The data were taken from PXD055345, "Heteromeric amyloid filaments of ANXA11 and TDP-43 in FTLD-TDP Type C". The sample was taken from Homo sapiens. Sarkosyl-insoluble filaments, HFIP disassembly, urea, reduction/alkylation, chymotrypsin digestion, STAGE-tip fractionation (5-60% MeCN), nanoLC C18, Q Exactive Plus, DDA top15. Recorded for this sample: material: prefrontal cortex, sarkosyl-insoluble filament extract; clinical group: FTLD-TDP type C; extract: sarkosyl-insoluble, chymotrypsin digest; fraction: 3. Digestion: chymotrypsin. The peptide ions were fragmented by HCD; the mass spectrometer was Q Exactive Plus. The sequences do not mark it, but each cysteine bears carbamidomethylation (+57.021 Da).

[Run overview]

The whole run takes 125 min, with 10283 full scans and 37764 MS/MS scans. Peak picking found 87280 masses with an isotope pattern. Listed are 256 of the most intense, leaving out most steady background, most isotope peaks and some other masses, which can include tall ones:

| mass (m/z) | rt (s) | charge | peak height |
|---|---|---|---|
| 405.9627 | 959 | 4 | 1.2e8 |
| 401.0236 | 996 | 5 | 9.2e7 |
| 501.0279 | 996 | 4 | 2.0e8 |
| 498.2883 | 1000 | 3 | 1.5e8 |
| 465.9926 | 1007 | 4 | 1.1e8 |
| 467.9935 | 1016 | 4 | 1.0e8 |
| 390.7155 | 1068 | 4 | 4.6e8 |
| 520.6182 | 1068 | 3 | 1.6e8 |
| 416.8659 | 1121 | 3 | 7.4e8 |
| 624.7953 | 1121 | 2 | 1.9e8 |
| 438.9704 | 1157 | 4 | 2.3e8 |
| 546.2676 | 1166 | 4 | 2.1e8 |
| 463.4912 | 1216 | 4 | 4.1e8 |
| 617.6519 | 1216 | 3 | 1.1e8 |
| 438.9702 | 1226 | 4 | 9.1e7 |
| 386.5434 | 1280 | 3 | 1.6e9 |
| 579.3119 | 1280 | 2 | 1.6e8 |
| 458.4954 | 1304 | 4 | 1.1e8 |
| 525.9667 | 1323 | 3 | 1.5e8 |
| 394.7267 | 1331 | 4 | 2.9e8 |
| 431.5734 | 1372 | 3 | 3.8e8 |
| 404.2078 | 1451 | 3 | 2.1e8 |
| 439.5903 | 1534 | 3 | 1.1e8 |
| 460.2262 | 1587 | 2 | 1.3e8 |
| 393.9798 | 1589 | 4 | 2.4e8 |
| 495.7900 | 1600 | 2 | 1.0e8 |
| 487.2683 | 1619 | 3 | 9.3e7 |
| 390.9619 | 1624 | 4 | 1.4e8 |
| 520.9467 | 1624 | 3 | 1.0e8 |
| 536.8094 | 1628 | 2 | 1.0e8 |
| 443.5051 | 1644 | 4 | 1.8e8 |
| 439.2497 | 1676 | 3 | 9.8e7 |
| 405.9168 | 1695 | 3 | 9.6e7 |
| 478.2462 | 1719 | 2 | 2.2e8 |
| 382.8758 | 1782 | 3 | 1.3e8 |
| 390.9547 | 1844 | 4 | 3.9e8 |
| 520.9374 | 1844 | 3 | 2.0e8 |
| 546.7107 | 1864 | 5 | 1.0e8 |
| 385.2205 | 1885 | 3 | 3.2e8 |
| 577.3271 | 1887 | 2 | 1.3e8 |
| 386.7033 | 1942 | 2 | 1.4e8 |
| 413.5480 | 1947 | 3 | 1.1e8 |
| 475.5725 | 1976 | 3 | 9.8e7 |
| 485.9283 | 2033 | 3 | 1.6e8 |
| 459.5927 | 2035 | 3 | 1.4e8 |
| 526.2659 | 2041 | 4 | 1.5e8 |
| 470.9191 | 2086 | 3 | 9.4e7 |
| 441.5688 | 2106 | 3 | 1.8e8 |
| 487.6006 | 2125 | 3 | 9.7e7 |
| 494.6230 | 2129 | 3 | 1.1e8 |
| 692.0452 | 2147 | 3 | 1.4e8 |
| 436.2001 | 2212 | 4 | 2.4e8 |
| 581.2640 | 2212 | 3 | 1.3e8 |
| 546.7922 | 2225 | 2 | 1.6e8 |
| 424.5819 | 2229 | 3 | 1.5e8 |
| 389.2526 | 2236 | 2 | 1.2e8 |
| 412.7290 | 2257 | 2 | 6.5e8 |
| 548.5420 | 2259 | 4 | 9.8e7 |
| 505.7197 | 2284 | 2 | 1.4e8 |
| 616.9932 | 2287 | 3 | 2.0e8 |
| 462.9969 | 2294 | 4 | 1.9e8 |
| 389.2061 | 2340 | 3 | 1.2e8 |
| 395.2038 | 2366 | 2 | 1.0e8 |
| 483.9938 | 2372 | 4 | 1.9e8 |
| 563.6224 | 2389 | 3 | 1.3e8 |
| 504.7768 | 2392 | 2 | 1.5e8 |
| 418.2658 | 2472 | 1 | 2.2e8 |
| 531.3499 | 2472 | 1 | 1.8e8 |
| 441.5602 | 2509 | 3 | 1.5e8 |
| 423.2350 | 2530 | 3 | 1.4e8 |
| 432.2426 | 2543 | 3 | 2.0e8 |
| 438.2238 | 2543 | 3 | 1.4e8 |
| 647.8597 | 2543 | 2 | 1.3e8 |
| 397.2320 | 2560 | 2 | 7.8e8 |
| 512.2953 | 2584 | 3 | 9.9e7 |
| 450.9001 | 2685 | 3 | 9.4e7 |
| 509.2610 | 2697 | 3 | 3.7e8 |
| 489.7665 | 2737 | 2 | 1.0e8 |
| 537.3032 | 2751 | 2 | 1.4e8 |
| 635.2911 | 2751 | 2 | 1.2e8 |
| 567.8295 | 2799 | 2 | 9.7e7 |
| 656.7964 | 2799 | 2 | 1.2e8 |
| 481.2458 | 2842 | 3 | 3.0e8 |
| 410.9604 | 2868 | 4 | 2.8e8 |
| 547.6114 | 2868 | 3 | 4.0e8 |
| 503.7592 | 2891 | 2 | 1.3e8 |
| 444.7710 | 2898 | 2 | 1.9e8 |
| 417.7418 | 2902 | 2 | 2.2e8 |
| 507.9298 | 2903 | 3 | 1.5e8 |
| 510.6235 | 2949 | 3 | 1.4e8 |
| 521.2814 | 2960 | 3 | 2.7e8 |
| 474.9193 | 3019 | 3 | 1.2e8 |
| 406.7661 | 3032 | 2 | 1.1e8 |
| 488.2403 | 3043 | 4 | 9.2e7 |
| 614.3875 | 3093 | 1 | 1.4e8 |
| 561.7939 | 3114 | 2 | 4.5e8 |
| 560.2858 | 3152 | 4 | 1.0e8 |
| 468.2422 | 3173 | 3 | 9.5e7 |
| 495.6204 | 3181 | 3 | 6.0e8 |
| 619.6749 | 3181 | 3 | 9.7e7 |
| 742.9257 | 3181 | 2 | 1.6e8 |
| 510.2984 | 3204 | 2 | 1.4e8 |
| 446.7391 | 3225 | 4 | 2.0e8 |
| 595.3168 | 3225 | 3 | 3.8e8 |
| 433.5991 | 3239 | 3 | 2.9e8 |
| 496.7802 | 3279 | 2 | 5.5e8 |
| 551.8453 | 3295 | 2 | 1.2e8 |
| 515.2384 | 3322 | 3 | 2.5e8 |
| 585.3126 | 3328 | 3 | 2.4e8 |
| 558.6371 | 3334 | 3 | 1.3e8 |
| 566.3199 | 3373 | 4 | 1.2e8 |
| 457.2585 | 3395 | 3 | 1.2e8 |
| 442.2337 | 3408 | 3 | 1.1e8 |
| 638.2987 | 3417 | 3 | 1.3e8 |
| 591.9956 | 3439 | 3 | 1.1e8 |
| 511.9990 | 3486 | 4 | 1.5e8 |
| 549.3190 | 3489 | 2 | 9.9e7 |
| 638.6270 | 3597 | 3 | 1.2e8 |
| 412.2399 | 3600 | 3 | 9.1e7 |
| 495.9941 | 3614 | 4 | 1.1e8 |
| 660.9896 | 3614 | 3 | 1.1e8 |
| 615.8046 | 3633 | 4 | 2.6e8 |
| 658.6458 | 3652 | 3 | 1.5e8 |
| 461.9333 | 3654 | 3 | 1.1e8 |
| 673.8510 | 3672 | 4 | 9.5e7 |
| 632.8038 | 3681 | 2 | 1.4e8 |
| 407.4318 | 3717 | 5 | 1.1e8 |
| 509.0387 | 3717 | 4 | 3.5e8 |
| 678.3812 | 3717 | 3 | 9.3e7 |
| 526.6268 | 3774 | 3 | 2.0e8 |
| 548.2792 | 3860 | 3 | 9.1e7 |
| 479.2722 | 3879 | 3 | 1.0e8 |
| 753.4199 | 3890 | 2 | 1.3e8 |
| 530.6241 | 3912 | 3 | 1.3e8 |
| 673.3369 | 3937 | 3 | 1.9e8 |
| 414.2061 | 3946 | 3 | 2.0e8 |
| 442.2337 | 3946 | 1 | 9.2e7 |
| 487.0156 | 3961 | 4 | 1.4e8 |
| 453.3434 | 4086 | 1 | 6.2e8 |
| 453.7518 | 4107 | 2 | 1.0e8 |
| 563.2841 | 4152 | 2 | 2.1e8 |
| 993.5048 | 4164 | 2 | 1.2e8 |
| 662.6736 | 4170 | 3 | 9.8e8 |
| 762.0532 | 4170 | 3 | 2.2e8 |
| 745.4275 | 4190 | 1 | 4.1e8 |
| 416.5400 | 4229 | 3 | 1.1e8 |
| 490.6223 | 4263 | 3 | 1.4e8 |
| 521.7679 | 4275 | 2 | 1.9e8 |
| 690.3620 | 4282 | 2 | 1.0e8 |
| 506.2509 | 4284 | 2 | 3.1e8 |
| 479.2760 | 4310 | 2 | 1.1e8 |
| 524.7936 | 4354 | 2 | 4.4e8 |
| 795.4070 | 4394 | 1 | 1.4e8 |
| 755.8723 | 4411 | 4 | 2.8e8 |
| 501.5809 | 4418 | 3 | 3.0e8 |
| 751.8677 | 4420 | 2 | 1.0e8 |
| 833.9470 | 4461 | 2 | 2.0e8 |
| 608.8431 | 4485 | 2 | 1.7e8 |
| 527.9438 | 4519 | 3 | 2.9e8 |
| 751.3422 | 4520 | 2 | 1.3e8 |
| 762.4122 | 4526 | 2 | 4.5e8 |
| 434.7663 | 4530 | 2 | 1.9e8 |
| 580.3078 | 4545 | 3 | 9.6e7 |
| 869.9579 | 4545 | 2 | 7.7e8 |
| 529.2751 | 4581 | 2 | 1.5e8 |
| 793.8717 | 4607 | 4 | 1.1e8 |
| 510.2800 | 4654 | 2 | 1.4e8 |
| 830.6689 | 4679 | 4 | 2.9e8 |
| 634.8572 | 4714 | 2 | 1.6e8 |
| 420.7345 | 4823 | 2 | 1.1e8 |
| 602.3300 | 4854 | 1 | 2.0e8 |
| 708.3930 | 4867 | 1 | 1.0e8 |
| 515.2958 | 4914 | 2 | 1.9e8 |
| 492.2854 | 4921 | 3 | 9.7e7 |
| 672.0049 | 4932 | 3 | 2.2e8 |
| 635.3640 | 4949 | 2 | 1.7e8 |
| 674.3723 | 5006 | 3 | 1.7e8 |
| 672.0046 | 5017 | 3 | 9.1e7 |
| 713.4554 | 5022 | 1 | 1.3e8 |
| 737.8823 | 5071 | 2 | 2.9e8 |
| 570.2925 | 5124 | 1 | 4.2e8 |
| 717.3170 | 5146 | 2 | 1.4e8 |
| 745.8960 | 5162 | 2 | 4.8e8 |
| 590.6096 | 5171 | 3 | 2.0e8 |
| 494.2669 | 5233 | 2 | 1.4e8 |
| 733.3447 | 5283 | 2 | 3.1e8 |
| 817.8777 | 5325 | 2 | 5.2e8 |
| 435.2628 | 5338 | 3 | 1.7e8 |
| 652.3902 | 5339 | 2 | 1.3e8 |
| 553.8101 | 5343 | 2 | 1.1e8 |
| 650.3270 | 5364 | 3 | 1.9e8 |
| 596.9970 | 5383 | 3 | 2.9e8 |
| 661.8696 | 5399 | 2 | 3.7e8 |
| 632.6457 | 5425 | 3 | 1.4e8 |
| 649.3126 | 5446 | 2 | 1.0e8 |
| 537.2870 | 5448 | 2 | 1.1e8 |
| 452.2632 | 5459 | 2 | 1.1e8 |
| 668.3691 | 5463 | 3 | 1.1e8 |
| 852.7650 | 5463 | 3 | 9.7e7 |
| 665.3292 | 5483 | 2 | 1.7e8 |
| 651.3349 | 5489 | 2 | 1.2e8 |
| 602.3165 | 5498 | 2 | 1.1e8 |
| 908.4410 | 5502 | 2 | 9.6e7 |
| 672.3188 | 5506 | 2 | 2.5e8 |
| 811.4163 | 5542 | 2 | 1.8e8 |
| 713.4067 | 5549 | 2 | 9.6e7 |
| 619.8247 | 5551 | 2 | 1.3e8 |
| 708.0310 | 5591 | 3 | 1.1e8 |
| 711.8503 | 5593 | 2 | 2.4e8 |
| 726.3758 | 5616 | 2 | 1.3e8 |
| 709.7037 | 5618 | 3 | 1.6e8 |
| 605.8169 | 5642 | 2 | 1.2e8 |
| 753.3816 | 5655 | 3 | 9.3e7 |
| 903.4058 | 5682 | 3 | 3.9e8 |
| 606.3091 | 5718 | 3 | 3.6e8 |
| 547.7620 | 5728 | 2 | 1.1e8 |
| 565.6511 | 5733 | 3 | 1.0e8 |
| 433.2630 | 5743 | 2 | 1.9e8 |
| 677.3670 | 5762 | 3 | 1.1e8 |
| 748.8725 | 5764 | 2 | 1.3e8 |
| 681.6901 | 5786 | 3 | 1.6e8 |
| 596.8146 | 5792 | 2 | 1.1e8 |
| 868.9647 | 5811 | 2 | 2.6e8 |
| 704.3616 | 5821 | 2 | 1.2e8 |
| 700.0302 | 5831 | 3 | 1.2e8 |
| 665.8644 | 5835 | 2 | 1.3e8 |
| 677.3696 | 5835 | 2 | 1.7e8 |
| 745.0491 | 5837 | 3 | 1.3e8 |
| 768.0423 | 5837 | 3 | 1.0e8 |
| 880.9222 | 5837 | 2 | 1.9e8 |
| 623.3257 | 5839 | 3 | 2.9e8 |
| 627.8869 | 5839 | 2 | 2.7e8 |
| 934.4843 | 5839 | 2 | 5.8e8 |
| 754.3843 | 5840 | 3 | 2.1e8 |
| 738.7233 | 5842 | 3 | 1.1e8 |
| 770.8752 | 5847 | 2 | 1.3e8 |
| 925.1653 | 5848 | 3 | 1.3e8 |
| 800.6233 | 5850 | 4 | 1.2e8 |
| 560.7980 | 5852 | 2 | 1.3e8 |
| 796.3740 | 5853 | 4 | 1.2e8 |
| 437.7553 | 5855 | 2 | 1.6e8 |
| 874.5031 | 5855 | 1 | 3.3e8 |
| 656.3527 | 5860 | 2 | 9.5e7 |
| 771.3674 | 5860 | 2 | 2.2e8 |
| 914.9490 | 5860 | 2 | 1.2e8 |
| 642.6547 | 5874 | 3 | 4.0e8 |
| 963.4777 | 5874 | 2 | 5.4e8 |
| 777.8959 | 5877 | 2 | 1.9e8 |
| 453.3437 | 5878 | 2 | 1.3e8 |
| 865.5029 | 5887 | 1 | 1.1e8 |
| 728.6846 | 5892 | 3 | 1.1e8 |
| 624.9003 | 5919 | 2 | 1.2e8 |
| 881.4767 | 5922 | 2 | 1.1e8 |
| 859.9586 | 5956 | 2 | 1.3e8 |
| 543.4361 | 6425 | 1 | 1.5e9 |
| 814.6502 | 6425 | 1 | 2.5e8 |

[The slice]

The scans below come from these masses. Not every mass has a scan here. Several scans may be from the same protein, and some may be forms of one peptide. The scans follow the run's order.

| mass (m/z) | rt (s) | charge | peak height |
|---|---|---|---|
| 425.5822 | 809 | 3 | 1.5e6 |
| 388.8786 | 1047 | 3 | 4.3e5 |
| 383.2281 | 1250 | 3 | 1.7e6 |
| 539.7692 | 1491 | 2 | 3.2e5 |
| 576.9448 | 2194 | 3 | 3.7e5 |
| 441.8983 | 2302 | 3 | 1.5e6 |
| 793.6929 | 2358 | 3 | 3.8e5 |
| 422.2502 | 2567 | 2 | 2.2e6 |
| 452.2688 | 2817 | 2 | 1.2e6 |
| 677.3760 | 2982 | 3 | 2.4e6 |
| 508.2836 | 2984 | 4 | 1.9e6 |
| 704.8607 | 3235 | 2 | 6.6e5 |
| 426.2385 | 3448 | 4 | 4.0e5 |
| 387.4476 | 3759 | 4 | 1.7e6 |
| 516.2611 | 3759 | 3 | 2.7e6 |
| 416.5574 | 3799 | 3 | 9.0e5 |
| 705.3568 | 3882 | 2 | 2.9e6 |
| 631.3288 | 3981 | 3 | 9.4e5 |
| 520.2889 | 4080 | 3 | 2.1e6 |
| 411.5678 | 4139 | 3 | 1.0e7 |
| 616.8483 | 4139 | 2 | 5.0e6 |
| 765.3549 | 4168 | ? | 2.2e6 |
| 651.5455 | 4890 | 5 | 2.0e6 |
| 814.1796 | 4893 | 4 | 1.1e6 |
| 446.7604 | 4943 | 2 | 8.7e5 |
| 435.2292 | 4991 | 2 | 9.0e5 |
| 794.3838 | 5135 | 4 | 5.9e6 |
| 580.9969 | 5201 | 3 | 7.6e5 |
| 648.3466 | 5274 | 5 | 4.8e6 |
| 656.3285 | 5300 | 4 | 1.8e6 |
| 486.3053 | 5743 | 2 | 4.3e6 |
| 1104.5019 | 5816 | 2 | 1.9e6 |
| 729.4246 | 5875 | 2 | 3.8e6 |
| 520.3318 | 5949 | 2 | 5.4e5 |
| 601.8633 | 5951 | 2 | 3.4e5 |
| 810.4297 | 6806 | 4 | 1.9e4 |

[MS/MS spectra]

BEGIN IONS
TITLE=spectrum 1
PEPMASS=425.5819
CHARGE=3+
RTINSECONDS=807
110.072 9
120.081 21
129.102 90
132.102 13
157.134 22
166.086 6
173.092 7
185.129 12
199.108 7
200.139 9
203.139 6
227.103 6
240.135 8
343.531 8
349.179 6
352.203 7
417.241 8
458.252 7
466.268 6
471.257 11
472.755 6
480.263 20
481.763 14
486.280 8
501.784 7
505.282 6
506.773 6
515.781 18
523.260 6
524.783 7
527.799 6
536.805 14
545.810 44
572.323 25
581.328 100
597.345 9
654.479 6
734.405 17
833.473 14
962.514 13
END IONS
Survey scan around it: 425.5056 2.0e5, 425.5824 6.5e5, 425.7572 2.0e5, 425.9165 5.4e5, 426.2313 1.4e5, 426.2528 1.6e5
Annotation: imm(H) (110.072), y1 (132.102), a2 (157.134), int. TA (173.092), b2 (185.129), int. AK (200.139), y2 (203.139), y7^2 (417.241), y8-H2O^2 (472.755), y8^2 (481.763), b8^2 (486.280), b9-H2O^2 (527.799), b9^2 (536.805), y9^2 (545.810), b10^2 (572.323), y10^2 (581.328), y5 (597.345), y6 (734.405), y7 (833.473), y8 (962.514)
Best candidate: IAKEVHRHTAL [99%]

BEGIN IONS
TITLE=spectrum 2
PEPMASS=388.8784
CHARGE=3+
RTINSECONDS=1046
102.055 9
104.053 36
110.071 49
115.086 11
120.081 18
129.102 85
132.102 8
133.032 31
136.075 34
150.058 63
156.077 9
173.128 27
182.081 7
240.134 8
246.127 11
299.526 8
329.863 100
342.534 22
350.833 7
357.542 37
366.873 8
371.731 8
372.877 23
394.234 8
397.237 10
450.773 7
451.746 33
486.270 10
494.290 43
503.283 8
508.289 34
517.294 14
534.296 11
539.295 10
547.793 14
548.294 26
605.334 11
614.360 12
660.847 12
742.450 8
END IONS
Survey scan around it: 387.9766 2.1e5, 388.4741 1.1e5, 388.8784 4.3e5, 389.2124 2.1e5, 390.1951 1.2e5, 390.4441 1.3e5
Annotation: imm(E) (102.055), imm(M) (104.053), y1 (150.058), a2 (173.128), b6^2 (371.731), b7^2 (451.746), b4 (486.270), b8^2 (508.289), y8^2 (539.295), b5 (614.360), b6 (742.450)
Best candidate: SLREKKCIM [99%]

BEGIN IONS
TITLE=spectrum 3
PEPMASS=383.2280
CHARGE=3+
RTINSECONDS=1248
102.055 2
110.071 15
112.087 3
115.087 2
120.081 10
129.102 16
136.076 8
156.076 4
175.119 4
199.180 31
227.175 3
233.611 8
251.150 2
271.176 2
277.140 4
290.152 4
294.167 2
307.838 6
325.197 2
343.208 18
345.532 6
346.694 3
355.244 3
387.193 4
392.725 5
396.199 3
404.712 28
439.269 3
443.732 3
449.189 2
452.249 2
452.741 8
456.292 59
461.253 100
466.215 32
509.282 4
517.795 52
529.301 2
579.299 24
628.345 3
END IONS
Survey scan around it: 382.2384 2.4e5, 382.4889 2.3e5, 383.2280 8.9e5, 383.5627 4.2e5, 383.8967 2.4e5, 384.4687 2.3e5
Annotation: imm(H) (110.071), imm(R-NH3) (112.087), a2 (199.180), b2 (227.175), int. IH (251.150), y2-NH3 (271.176), int. HR (294.167), y8^3 (307.838), int. PAR (325.197), y9^3 (345.532), b6^2 (346.694), y7^2 (392.725), y4-NH3 (439.269), y8-H2O^2 (452.249), y8-NH3^2 (452.741), y4 (456.292), y8^2 (461.253), int. HRGD (466.215), y9-NH3^2 (509.282), y9^2 (517.795), y6 (628.345)
Best candidate: IIHRGDPARL [99%]

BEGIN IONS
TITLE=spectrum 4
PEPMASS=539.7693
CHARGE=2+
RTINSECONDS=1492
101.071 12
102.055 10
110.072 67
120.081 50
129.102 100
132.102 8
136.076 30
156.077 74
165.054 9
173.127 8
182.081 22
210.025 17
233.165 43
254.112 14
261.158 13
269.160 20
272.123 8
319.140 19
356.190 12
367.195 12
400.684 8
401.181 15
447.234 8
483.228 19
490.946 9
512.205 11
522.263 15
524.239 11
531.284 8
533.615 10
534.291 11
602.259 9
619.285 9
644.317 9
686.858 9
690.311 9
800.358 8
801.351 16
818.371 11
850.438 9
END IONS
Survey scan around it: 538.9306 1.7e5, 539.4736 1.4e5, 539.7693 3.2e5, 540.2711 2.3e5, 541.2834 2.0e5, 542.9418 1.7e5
Annotation: imm(Q) (101.071), imm(H) (110.072), imm(F) (120.081), imm(Y) (136.076), y1 (182.081), a2 (233.165), b2 (261.158), y2 (319.140), y6-H2O^2 (400.684), y6-NH3^2 (401.181), y3 (447.234), y7^2 (483.228), y5 (690.311), y6-H2O (800.358), y6-NH3 (801.351), y6 (818.371)
Best candidate: LFQQDKHY [99%]

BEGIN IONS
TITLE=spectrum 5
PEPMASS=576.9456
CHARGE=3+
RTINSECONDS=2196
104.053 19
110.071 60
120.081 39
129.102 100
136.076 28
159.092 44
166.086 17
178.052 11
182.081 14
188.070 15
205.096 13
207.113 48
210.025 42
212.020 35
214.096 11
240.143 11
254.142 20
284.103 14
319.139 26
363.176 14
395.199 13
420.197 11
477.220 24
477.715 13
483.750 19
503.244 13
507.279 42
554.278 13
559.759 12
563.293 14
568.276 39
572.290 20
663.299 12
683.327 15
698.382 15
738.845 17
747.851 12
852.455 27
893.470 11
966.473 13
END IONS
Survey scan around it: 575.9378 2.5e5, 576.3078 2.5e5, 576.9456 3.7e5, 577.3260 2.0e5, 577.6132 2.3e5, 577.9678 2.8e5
Annotation: imm(M) (104.053), imm(H) (110.071), imm(W) (159.092), y1 (205.096), b4^2 (254.142), b6^2 (363.176), b8^2 (420.197), b9^2 (477.220), b4 (507.279), b11-H2O^2 (568.276), y5 (663.299)
Best candidate: RNVHMSGGNLSKQDW [90%]

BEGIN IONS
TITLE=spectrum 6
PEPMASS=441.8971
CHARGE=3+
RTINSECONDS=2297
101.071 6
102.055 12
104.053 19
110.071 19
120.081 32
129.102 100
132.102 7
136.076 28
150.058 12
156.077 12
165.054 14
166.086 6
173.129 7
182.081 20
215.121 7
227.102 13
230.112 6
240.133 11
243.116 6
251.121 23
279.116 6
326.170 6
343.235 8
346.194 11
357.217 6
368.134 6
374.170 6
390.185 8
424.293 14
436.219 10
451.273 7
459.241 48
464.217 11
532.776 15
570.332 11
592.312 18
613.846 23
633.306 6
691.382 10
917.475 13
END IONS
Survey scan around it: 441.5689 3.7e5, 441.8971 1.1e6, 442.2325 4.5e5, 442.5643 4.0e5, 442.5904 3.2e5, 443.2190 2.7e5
Annotation: imm(E) (102.055), imm(M) (104.053), imm(F) (120.081), y1 (150.058), b2-NH3 (243.116), int. PEV (326.170), y6^2 (346.194), int. FPE (374.170), b3-NH3 (390.185), parent-NH3^3 (436.219), y8^2 (459.241), y4 (464.217), y9^2 (532.776), y5 (592.312), b5 (633.306), y6 (691.382), y8 (917.475)
Best candidate: KMFPEVKEKGM [99%]

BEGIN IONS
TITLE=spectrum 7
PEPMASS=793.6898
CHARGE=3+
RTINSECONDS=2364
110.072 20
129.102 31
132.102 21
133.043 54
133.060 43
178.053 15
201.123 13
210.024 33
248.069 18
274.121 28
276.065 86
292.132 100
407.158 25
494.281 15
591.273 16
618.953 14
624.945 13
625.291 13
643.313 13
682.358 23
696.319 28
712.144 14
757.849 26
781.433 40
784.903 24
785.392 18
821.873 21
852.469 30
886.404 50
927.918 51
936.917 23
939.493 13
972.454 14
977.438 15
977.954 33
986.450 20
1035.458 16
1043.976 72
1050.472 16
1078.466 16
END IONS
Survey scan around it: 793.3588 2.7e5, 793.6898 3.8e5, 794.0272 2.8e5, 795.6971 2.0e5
Annotation: nothing assigned
Best candidate: not identified

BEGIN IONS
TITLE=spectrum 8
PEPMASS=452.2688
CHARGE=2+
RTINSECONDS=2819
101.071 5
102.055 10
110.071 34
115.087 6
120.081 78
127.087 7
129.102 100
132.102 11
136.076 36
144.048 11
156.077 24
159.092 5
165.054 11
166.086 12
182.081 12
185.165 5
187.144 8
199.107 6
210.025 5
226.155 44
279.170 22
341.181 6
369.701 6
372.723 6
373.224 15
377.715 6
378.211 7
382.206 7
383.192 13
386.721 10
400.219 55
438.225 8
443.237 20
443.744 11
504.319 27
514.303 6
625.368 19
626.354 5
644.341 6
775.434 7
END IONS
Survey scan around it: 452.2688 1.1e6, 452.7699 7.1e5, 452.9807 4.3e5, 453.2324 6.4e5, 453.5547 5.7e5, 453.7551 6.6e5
Annotation: imm(F) (120.081), y1 (132.102), y2 (279.170), int. DPK (341.181), int. PKF (373.224), b7-H2O^2 (377.715), b7-NH3^2 (378.211), b4-H2O (382.206), b4-NH3 (383.192), b7^2 (386.721), b4 (400.219), y4 (504.319), b6 (625.368), y7 (775.434)
Best candidate: KGVDPKFL [99%]

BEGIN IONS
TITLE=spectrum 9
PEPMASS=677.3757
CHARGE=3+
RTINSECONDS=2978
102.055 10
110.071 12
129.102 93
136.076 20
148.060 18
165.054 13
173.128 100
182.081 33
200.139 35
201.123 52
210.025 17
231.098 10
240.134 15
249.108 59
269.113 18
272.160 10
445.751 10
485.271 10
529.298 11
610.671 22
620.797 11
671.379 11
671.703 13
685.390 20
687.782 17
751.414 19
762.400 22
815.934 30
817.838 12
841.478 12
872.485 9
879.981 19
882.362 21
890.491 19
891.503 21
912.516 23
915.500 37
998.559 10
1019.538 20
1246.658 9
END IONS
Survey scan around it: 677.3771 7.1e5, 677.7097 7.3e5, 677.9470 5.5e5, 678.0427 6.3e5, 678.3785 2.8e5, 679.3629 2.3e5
Annotation: imm(E) (102.055), y1 (148.060), a2 (173.128), int. AK (200.139), b2 (201.123), y2-H2O (231.098), y2 (249.108), b3 (272.160), y8^2 (445.751), b5 (529.298), y18^3 (610.671), parent-H2O^3 (671.379), parent-NH3^3 (671.703), b7 (685.390), y15^2 (751.414), y7 (762.400), y16^2 (815.934), b9 (841.478), y8-H2O (872.485), y17^2 (879.981), y8 (890.491), b18^2 (891.503), b10 (912.516), y18^2 (915.500), y9 (1019.538), y12 (1246.658)
Best candidate: SIAKEGVVGAVEKTKQGVTE [99%]

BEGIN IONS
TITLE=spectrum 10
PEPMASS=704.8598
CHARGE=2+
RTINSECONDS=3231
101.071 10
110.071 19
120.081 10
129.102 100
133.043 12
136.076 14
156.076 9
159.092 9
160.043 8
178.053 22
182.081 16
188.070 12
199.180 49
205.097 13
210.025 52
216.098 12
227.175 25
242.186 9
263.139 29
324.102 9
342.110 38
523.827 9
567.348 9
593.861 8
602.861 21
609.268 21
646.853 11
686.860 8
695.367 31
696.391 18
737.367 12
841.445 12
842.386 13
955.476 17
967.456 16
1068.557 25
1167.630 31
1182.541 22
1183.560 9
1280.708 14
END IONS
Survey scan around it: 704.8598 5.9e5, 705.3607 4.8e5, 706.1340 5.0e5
Annotation: imm(Q) (101.071), imm(C(cam)) (133.043), imm(Y) (136.076), y1 (182.081), a2 (199.180), b2 (227.175), y2-H2O (324.102), y2 (342.110), y5 (609.268), y6 (737.367), y8 (967.456), y10 (1182.541)
Best candidate: LLSQTEKPAVCY [99%]

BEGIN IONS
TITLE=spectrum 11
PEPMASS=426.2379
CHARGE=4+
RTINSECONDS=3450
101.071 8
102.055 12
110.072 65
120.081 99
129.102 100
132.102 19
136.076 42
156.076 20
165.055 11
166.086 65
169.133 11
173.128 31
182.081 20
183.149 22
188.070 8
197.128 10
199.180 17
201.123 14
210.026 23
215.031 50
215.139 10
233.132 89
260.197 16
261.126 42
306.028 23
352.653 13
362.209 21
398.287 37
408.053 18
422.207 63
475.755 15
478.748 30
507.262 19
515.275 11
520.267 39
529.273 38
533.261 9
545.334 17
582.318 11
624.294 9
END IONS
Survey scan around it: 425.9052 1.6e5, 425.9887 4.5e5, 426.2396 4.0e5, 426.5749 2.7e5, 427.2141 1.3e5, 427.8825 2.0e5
Annotation: y1 (132.102), y2 (260.197), b8^2 (422.207), b9^2 (478.748), b10-H2O^2 (520.267), b10^2 (529.273), y5 (545.334)
Best candidate: SRPSGRSDLTVDAVKL as its M+1 isotope [90%]

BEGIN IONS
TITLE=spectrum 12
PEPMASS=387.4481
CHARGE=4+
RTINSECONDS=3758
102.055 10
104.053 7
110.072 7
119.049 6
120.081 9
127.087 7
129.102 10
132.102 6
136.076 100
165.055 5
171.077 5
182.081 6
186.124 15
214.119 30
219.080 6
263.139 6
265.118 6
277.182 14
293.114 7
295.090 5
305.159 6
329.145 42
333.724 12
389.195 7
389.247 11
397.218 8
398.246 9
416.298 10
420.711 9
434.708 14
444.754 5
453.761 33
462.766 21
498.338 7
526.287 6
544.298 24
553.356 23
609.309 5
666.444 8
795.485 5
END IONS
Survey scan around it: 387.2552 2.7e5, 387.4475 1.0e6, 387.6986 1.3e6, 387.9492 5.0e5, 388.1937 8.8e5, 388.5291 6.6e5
Annotation: imm(E) (102.055), imm(M) (104.053), imm(H) (110.072), y1 (132.102), imm(Y) (136.076), a2 (186.124), b2 (214.119), int. YE-CO (265.118), y4^2 (277.182), int. YE (293.114), b3 (329.145), y5^2 (333.724), y6^2 (398.246), y3 (416.298), y7-H2O^2 (453.761), y7^2 (462.766), y8^2 (544.298), y4 (553.356), y5 (666.444), y6 (795.485)
Best candidate: NVDMYEEIHRKL [99%]

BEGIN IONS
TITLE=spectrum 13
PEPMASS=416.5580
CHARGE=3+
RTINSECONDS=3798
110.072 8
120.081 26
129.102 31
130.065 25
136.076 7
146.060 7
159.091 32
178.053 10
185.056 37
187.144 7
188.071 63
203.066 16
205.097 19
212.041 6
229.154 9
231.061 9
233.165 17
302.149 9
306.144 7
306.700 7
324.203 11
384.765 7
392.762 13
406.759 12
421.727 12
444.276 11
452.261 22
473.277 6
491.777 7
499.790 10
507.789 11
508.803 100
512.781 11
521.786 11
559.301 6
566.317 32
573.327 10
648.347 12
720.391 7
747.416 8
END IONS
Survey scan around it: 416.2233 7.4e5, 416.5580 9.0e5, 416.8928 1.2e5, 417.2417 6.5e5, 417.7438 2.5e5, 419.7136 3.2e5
Annotation: imm(W) (159.091), a2 (203.066), y1 (205.097), b2 (231.061), y2 (306.144), b7^2 (421.727), y7^2 (452.261), y8^2 (508.803), b9-H2O^2 (512.781), b9^2 (521.786), y9^2 (566.317), y5 (648.347), y6 (747.416)
Best candidate: DDIRVSRVTW as its M+1 isotope [99%]

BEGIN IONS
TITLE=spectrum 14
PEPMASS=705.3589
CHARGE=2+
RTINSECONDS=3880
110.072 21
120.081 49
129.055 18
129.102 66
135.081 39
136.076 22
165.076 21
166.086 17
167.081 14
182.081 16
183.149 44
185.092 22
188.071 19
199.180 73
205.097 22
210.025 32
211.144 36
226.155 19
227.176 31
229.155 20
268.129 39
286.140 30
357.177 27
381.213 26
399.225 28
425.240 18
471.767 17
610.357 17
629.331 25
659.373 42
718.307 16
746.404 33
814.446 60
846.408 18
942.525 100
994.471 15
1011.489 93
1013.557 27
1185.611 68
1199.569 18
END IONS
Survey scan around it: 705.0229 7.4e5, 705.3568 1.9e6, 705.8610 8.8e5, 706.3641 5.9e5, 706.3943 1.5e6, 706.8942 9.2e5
Annotation: imm(H) (110.072), imm(F) (120.081), y1 (166.086), a2 (183.149), b2 (211.144), int. PST-H2O (268.129), int. PST (286.140), b4-H2O (381.213), b4 (399.225), y9-NH3 (994.471), y9 (1011.489), y11 (1199.569)
Best candidate: LPSTPPVHTEANF [90%]

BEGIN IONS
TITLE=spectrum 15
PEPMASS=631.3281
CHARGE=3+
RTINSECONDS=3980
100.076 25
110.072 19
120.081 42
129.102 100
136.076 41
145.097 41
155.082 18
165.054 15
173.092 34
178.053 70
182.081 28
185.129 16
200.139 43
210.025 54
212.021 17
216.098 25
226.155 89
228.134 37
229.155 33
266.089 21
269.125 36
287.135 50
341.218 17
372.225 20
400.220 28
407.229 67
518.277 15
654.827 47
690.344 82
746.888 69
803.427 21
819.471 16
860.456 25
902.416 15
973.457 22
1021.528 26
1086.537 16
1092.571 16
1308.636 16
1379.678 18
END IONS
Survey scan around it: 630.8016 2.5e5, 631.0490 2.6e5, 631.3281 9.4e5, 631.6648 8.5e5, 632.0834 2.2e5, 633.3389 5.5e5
Annotation: imm(Y) (136.076), a2 (145.097), b2-H2O (155.082), b2 (173.092), y1 (182.081), int. LA (185.129), int. NL-CO (200.139), int. TN (216.098), int. PK (226.155), int. NL (228.134), b3-H2O (269.125), b3 (287.135), int. NLL (341.218), a4 (372.225), b4 (400.220), y3 (407.229), y12^2 (654.827), y13^2 (690.344), y14^2 (746.888), y15^2 (803.427), y7 (819.471), y16^2 (860.456), y9 (1021.528), y10 (1092.571), y12 (1308.636), y13 (1379.678)
Best candidate: ATNLLASEASDKGNLPKY [99%]

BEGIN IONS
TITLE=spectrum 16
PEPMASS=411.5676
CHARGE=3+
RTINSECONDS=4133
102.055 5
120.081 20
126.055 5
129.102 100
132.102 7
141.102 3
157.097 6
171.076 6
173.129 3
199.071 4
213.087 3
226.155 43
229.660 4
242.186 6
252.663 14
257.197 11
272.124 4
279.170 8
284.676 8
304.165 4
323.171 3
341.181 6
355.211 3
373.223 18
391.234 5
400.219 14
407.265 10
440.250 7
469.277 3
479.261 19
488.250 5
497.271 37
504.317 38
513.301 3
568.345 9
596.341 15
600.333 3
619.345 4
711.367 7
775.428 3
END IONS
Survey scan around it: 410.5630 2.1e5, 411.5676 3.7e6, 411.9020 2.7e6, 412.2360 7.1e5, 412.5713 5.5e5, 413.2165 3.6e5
Relative to scan 8, this peptide measures about 329.16 Da heavier. Recurring here: that scan's y1, y2, y4 and y7.
Annotation: a1 (102.055), imm(F) (120.081), y1 (132.102), b2-H2O (199.071), y4^2 (252.663), int. GVD (272.124), y2 (279.170), int. DPK (341.181), int. PKF (373.223), int. KGVD (400.219), y3 (407.265), b4-H2O (440.250), int. DPKF (488.250), b5-H2O (497.271), y4 (504.317), b6-H2O (596.341), y5 (619.345), b7-H2O (711.367), y7 (775.428)
Best candidate: ESLKGVDPKFL [99%]

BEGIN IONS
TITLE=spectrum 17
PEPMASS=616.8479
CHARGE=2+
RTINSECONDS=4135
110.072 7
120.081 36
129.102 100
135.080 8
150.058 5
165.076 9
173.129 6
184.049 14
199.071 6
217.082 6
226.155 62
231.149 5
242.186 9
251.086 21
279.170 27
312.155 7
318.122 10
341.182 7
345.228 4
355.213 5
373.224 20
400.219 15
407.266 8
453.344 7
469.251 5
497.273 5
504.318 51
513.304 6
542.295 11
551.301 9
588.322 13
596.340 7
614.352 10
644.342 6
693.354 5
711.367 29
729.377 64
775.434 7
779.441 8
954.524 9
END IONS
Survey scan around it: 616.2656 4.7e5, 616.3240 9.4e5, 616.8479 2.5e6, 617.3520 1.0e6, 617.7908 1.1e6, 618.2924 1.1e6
Same neutral mass as scan 16, at another charge and at about the same time. Recurring here: scan 16's y2, y3, y4 and y7.
Annotation: imm(F) (120.081), b2-H2O (199.071), b2 (217.082), int. PK (226.155), int. LK (242.186), y2 (279.170), b3-H2O (312.155), int. DPK (341.182), int. PKF (373.224), int. KGVD (400.219), y3 (407.266), b9-NH3^2 (469.251), b5-H2O (497.273), y4 (504.318), b10-H2O^2 (542.295), b10^2 (551.301), b6-H2O (596.340), b6 (614.352), b7-H2O (711.367), b7 (729.377), y7 (775.434), b9 (954.524)
Best candidate: ESLKGVDPKFL [99%]

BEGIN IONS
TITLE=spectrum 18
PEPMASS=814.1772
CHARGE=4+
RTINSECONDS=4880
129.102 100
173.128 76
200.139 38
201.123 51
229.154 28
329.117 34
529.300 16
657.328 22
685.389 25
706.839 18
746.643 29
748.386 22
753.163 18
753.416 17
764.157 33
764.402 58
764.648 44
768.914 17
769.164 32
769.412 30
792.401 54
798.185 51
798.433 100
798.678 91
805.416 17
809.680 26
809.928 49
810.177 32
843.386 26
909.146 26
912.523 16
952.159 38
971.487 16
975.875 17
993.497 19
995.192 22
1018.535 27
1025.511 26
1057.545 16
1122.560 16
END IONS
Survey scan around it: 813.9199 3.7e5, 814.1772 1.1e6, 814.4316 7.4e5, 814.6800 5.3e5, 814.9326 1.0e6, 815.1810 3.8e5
Against scan 9, this peptide measures about 1223.57 Da heavier. Shared peaks include that scan's b2, b5, b7 and b10. Moved by the same mass, divided by the ion's charge: that scan's y8^2 to 1057.545 (y19^2 here), y18^3 to 1018.535 (y29^3 here).
Annotation: a2 (173.128), b2 (201.123), y2 (329.117), b5 (529.300), b7 (685.389), y20^3 (748.386), y29^4 (764.157), y29^4+i (764.402), y29^4+2i (764.648), parent-CH4SO^4 (798.185), parent-CH4SO^4+i (798.433), parent-CH4SO^4+2i (798.678), parent-H2O^4 (809.680), parent-NH3^4 (809.928), parent-NH3^4+i (810.177), y7 (843.386), y26^3 (909.146), b10 (912.523), y27^3 (952.159), y8 (971.487), b29^3 (975.875), y18^2 (993.497), y29^3 (1018.535), y19^2 (1057.545)
Best candidate: SIAKEGVVGAVEKTKQGVTEAAEKTKEGVM[+15.9949]Y [90%]

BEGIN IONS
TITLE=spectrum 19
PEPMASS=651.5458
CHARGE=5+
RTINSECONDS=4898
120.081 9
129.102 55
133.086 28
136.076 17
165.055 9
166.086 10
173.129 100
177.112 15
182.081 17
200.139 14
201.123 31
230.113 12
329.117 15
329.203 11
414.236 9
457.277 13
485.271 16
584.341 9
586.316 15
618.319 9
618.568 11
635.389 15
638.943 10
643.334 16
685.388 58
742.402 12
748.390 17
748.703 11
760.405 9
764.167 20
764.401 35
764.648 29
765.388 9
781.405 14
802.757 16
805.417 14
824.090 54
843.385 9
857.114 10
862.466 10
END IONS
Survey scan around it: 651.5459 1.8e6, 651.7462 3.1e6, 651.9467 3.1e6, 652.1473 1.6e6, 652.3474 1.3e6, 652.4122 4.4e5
Same neutral mass as scan 18, in a different charge state and at about the same time. Shared peaks include scan 18's b2, b7, y2 and y7.
Annotation: imm(Y) (136.076), a2 (173.129), y1 (182.081), int. AK (200.139), b2 (201.123), y2 (329.117), int. KEGV (414.236), b6 (586.316), b7 (685.388), y21^3 (781.405), y23^3 (824.090), y7 (843.385), y24^3 (857.114)
Best candidate: SIAKEGVVGAVEKTKQGVTEAAEKTKEGVM[+15.9949]Y [90%]

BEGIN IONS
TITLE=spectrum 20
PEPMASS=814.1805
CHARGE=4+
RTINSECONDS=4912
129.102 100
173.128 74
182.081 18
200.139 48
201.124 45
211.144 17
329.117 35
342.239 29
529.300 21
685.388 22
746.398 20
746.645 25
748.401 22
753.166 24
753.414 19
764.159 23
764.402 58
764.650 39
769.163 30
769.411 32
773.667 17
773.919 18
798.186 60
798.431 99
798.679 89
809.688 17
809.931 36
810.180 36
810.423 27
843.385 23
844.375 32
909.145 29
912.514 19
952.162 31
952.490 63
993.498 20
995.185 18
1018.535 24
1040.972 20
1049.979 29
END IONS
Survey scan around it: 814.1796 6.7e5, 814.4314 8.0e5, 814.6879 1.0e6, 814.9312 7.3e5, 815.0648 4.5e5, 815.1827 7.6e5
The same neutral mass as scan 19, in a different charge state and at about the same time. The peaks in common include that scan's b2, b7, y1, y2 and y7.
Annotation: a2 (173.128), y1 (182.081), b2 (201.124), y2 (329.117), b5 (529.300), b7 (685.388), parent-CH4SO^4 (798.186), parent-CH4SO^4+i (798.431), parent-CH4SO^4+2i (798.679), parent-NH3^4 (809.931), parent-NH3^4+i (810.180), y7 (843.385), y26^3 (909.145), b10 (912.514), y27^3 (952.162), y27^3+i (952.490), y18^2 (993.498), y29^3 (1018.535)
Best candidate: SIAKEGVVGAVEKTKQGVTEAAEKTKEGVM[+15.9949]Y [90%]

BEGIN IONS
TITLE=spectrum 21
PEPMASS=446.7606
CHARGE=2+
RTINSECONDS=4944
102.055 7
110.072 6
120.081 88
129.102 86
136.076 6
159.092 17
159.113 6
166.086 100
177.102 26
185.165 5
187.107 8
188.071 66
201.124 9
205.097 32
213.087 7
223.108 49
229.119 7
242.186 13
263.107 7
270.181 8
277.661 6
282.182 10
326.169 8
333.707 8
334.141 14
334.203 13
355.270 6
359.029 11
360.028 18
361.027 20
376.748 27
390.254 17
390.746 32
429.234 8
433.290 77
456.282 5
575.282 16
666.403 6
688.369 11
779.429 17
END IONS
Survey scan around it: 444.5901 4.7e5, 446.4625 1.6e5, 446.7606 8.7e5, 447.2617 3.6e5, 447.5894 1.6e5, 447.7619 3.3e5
Annotation: imm(E) (102.055), imm(F) (120.081), y1 (166.086), y2-H2O (205.097), y2 (223.108), b2 (242.186), y3-H2O (334.141), b3 (355.270), int. LSVE (429.234), y7 (779.429)
Best candidate: IKLSVEGF [99%]

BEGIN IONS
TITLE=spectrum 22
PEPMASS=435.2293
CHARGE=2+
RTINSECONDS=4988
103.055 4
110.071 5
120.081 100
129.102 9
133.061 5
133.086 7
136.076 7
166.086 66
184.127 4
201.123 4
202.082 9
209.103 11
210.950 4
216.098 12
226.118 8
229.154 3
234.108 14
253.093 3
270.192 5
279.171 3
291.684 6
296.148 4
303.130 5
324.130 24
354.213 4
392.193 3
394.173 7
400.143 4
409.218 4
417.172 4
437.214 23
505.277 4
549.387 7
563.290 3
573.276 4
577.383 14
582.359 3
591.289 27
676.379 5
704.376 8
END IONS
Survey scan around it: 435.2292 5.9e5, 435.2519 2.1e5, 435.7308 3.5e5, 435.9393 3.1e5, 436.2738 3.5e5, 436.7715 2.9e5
Annotation: imm(H) (110.071), imm(F) (120.081), y1 (166.086), b2 (209.103), int. HD (253.093), y2 (279.171), b6^2 (296.148), b3 (324.130), a4 (409.218), b4 (437.214), a6 (563.290), b6-H2O (573.276), b6 (591.289), a7 (676.379), b7 (704.376)
Best candidate: AHDLPGLF [90%]

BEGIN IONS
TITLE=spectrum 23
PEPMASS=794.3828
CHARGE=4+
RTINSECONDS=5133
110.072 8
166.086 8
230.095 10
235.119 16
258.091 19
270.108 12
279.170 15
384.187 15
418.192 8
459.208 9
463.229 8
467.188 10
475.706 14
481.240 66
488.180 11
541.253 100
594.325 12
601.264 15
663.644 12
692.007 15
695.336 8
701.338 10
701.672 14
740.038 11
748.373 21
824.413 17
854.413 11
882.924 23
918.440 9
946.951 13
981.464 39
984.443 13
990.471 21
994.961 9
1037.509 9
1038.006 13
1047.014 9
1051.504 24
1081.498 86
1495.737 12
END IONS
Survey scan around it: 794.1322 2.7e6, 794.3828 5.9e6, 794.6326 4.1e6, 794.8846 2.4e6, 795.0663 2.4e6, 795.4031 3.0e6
Annotation: nothing assigned
Best candidate: no reliable match

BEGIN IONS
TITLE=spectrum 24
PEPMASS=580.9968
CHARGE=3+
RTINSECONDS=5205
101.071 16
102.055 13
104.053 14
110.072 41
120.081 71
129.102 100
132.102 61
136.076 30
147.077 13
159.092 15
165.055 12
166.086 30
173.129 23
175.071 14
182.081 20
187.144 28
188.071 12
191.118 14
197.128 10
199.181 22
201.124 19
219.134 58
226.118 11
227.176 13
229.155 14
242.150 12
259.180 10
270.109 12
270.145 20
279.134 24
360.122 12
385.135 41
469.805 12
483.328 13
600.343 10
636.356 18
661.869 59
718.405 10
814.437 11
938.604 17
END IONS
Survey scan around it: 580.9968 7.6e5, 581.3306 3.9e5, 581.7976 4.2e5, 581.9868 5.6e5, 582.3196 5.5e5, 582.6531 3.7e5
Annotation: y1 (132.102), y2-H2O (201.124), y2 (219.134), b3 (242.150), int. DPG (270.109), int. DPGD (385.135), b9^2 (469.805), b5 (483.328), b13^2 (661.869), b14^2 (718.405), b9 (938.604)
Best candidate: AAVKIVKLDPGDDISSL [90%]

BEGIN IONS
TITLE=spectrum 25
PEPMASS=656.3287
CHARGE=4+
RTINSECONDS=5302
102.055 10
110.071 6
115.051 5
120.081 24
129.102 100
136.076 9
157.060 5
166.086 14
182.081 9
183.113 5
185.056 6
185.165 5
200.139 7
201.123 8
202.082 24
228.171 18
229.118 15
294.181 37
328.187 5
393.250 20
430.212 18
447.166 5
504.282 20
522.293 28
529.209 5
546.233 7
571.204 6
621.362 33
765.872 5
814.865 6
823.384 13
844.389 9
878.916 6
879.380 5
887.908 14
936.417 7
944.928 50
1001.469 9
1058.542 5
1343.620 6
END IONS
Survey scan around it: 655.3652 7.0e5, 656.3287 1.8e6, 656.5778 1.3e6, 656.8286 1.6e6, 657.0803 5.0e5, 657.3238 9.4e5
Annotation: imm(E) (102.055), imm(F) (120.081), imm(Y) (136.076), y1 (166.086), b2-NH3 (185.056), int. ID-CO (201.123), b2 (202.082), int. VK (228.171), int. ID (229.118), y2 (294.181), int. VID (328.187), y3 (393.250), b4 (447.166), y4-H2O (504.282), y4 (522.293), b5-NH3 (529.209), b5 (546.233), y5 (621.362), b13^2 (765.872), b14-NH3^2 (814.865), b14^2 (823.384), b15^2 (887.908), b16-NH3^2 (936.417), b16^2 (944.928), b17^2 (1001.469), b9 (1058.542)
Best candidate: SNMNVIDRKPYPDDENLVEVKF [99%]

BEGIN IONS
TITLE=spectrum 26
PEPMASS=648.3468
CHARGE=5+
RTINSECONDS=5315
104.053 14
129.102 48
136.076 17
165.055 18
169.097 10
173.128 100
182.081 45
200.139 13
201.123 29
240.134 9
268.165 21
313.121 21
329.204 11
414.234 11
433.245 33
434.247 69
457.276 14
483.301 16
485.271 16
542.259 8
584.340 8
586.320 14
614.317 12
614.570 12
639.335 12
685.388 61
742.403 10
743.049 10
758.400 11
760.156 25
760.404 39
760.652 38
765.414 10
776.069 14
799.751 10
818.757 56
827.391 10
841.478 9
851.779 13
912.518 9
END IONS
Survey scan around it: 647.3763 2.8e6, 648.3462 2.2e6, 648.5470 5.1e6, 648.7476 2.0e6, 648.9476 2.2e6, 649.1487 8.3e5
Relative to scan 18, this peptide measures about 15.98 Da lighter. The peaks in common include that scan's b2, b7 and b10. Shifted by that mass, divided by the ion's charge: that scan's y7 to 827.391, y20^3 to 743.049.
Annotation: imm(M) (104.053), imm(Y) (136.076), a2 (173.128), y1 (182.081), int. AK (200.139), b2 (201.123), y2 (313.121), int. KEGV (414.234), b6 (586.320), b7 (685.388), y20^3 (743.049), y21^3 (776.069), y22^3 (799.751), y23^3 (818.757), y7 (827.391), b9 (841.478), y24^3 (851.779), b10 (912.518)
Best candidate: SIAKEGVVGAVEKTKQGVTEAAEKTKEGVMY [90%]

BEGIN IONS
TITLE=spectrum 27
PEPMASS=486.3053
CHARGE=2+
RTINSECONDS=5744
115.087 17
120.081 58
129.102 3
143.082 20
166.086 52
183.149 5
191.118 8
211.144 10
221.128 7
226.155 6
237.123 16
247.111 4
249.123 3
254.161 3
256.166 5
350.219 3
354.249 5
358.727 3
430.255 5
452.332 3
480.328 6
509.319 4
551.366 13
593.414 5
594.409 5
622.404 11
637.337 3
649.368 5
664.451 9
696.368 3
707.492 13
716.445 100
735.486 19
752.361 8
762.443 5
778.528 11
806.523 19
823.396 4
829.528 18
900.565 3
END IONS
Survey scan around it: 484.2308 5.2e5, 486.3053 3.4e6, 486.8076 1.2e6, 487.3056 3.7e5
Annotation: a2 (115.087), imm(F) (120.081), b2 (143.082), y1 (166.086), int. LP-CO (183.149), int. LP (211.144), y2 (237.123), int. PR (254.161), b3 (256.166), y6^2 (358.727), int. LPRL (480.328), b5 (509.319), int. PRLIA (551.366), a6 (594.409), b6 (622.404), a7 (707.492), y6 (716.445), b7 (735.486), a8 (778.528), b8 (806.523), y7 (829.528), y8 (900.565)
Best candidate: AALPRLIAF [99%]

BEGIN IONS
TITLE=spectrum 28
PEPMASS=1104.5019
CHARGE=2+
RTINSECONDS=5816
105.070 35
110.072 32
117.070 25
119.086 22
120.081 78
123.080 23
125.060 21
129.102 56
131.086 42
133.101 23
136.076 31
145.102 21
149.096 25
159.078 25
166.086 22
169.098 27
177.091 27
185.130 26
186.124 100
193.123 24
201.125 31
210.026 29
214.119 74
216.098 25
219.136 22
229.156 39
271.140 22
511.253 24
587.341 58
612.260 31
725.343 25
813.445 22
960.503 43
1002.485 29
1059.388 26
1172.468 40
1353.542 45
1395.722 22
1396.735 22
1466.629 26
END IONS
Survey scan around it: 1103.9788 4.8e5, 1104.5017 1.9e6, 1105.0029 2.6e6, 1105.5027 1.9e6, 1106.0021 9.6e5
Annotation: imm(H) (110.072), imm(Y) (136.076), a2 (186.124), b2 (214.119), int. GTG (216.098), b3 (271.140), b7-NH3 (612.260), b8-NH3 (725.343), y11 (1353.542), y12 (1466.629)
Best candidate: NVGTGEALINLDDMHSDMIY [60%]

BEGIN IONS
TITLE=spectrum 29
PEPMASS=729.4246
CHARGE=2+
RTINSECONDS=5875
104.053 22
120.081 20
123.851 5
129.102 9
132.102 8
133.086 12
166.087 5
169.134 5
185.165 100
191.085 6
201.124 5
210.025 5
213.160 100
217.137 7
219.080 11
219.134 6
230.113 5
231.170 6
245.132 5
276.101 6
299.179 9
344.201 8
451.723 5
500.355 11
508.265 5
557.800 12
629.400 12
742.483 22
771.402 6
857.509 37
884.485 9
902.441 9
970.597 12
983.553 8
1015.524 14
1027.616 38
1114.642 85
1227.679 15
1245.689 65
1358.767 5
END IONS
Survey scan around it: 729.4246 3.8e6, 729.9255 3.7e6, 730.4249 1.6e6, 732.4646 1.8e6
Annotation: nothing assigned
Best candidate: unidentified

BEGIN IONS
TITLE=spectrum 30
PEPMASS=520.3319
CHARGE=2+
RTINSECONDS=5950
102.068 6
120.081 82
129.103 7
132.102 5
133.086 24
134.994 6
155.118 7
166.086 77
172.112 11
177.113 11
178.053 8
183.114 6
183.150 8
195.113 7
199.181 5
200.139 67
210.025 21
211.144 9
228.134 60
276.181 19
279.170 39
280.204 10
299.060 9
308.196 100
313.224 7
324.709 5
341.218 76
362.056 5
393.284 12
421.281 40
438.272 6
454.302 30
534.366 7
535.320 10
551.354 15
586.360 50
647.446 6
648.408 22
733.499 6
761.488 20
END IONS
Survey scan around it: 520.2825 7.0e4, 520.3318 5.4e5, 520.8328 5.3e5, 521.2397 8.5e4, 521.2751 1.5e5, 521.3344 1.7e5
Annotation: imm(F) (120.081), y1 (166.086), int. LP-CO (183.150), int. PP (195.113), a2 (200.139), int. LP (211.144), b2 (228.134), y2 (279.170), int. LPP (308.196), a3 (313.224), b3 (341.218), int. LLPP (421.281), b4 (454.302), b5 (551.354), y5 (586.360), b6 (648.408), a7 (733.499), b7 (761.488)
Best candidate: NILLPPIIF [99%]

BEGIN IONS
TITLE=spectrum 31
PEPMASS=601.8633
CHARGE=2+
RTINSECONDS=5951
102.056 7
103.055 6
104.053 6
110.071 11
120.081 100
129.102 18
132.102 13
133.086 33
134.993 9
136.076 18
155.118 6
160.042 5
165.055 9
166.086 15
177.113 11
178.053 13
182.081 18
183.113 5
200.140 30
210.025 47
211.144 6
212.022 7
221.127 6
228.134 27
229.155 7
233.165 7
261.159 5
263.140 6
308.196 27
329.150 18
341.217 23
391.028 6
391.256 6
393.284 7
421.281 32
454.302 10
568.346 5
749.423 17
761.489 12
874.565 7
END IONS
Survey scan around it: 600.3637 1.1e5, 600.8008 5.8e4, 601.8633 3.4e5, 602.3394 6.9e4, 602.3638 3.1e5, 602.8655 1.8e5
Relative to scan 30, this peptide measures about 163.06 Da heavier. The peaks in common include that scan's b2, b3, b4 and b7. Moved by the same mass: scan 30's y1 to 329.150 (y2 here), y5 to 749.423 (y6 here).
Annotation: imm(F) (120.081), imm(Y) (136.076), y1 (182.081), a2 (200.140), int. LP (211.144), b2 (228.134), int. IF-CO (233.165), int. IF (261.159), int. LPP (308.196), y2 (329.150), b3 (341.217), int. LLPP (421.281), b4 (454.302), int. PPIIF (568.346), y6 (749.423), b7 (761.489)
Best candidate: NILLPPIIFY [99%]

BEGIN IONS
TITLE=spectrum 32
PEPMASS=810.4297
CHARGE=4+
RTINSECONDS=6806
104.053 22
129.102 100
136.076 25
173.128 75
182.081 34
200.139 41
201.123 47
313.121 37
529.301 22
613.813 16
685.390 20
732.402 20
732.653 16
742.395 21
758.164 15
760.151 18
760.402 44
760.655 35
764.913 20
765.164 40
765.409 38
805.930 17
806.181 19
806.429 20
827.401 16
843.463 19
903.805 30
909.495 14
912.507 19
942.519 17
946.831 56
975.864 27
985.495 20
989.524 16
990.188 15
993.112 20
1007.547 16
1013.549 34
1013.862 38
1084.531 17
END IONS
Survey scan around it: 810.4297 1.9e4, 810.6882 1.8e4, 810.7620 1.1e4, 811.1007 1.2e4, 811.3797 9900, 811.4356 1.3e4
Annotation: imm(M) (104.053), imm(Y) (136.076), a2 (173.128), y1 (182.081), int. AK (200.139), b2 (201.123), y2 (313.121), b5 (529.301), y11^2 (613.813), b7 (685.390), y28^4 (742.395), y29^4 (760.151), y29^4+i (760.402), y29^4+2i (760.655), parent-NH3^4 (805.930), parent-NH3^4+i (806.181), parent-NH3^4+2i (806.429), y7 (827.401), y26^3 (903.805), b10 (912.507), y27^3 (946.831), b29^3 (975.864), y18^2 (985.495), y28^3 (989.524), y9 (1084.531)
Best candidate: SIAKEGVVGAVEKTKQGVTEAAEKTKEGVMY as its M+1 isotope [80%]; alternatively SIAKEGVVGAVEKTKQ[+0.9840]GVTEAAEKTKEGVMY [10%]
The extra dalton could be deamidation or an isotope peak.

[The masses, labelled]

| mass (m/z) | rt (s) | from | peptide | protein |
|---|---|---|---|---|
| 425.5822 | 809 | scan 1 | IAKEVHRHTAL | WDR7 |
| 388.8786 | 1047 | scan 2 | SLREKKCIM | WDR7 |
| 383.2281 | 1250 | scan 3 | IIHRGDPARL | KSR2 |
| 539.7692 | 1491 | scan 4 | LFQQDKHY | GAD2 |
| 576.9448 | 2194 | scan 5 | RNVHMSGGNLSKQDW | KSR2 |
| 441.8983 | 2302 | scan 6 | KMFPEVKEKGM | GAD2 |
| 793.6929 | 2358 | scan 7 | unassigned | - |
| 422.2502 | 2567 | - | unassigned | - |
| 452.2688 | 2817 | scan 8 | KGVDPKFL | RPL29 |
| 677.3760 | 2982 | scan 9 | SIAKEGVVGAVEKTKQGVTE | SNCG |
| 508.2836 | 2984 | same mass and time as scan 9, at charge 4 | SIAKEGVVGAVEKTKQGVTE | SNCG |
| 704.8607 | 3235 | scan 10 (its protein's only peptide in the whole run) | LLSQTEKPAVCY | GLYR1 (rests on one peptide) |
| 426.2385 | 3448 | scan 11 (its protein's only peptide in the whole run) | SRPSGRSDLTVDAVKL as its M+1 isotope | RRP12 (rests on one peptide) |
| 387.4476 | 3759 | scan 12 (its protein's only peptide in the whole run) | NVDMYEEIHRKL | GPS1 (rests on one peptide) |
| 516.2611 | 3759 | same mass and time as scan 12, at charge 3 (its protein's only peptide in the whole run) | NVDMYEEIHRKL | GPS1 (rests on one peptide) |
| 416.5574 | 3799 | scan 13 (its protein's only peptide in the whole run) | DDIRVSRVTW as its M+1 isotope | CORO1C (rests on one peptide) |
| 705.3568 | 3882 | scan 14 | LPSTPPVHTEANF | KSR2 |
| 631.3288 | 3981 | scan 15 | ATNLLASEASDKGNLPKY | WDR7 |
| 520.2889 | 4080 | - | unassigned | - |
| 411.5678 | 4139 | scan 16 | ESLKGVDPKFL | RPL29 |
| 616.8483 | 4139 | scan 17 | ESLKGVDPKFL | RPL29 |
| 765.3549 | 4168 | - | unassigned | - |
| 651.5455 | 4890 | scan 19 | SIAKEGVVGAVEKTKQGVTEAAEKTKEGVM[+15.9949]Y | SNCG |
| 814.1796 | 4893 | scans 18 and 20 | SIAKEGVVGAVEKTKQGVTEAAEKTKEGVM[+15.9949]Y | SNCG |
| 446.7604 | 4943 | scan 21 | IKLSVEGF | NPEPPS |
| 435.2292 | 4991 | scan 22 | AHDLPGLF | MAP4K2 |
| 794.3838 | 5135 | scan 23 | unassigned | - |
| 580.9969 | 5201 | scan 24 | AAVKIVKLDPGDDISSL | MAP4K2 |
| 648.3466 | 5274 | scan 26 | SIAKEGVVGAVEKTKQGVTEAAEKTKEGVMY | SNCG |
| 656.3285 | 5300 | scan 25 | SNMNVIDRKPYPDDENLVEVKF | NPEPPS (or a close relative) |
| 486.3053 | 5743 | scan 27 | AALPRLIAF | GAD2 |
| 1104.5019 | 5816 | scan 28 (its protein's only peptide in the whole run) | NVGTGEALINLDDMHSDMIY (uncertain) | CORO1C, if the peptide is right (rests on one peptide) |
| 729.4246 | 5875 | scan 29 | unassigned | - |
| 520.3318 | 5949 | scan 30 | NILLPPIIF | SLC9A6 (or a close relative) |
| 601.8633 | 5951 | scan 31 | NILLPPIIFY | SLC9A6 |
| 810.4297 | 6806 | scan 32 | SIAKEGVVGAVEKTKQGVTEAAEKTKEGVMY as its M+1 isotope (uncertain) | SNCG |

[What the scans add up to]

- Scans 1, 2 and 15: 3 peptides of WD repeat-containing protein 7 (WDR7, Q9Y4E6). These scans cover residues 546-554, 652-669 and 1274-1284 of its 1490 residues.
- Scans 3, 5 and 14: 3 peptides of Kinase suppressor of Ras 2 (KSR2, Q6VAB6). These scans cover residues 152-166, 376-388 and 460-469 of its 950 residues.
- Scans 4, 6 and 27: 3 peptides of Glutamate decarboxylase 2 (GAD2, Q05329). These scans cover residues 257-276 and 426-433 of its 585 residues.
- Scans 8, 16 and 17: 2 peptides of Large ribosomal subunit protein eL29 (RPL29, P47914). These scans cover residues 30-40 of its 159 residues.
- Scans 9, 18, 19, 20, 26 and 32: 2 peptides of Gamma-synuclein (SNCG, O76070). These scans cover residues 9-39 of its 127 residues.
- Scans 21 and 25: 2 peptides of Puromycin-sensitive aminopeptidase (NPEPPS, P55786). These scans cover residues 214-235 and 852-859 of its 919 residues. 1 of the peptides could also come from a close relative.
- Scans 22 and 24: 2 peptides of Mitogen-activated protein kinase kinase kinase kinase 2 (MAP4K2, Q12851). These scans cover residues 42-58 and 552-559 of its 820 residues.
- Scans 30 and 31: 2 peptides of Sodium/hydrogen exchanger 6 (SLC9A6, Q92581). These scans cover residues 185-194 of its 701 residues. 1 of the peptides could also come from a close relative.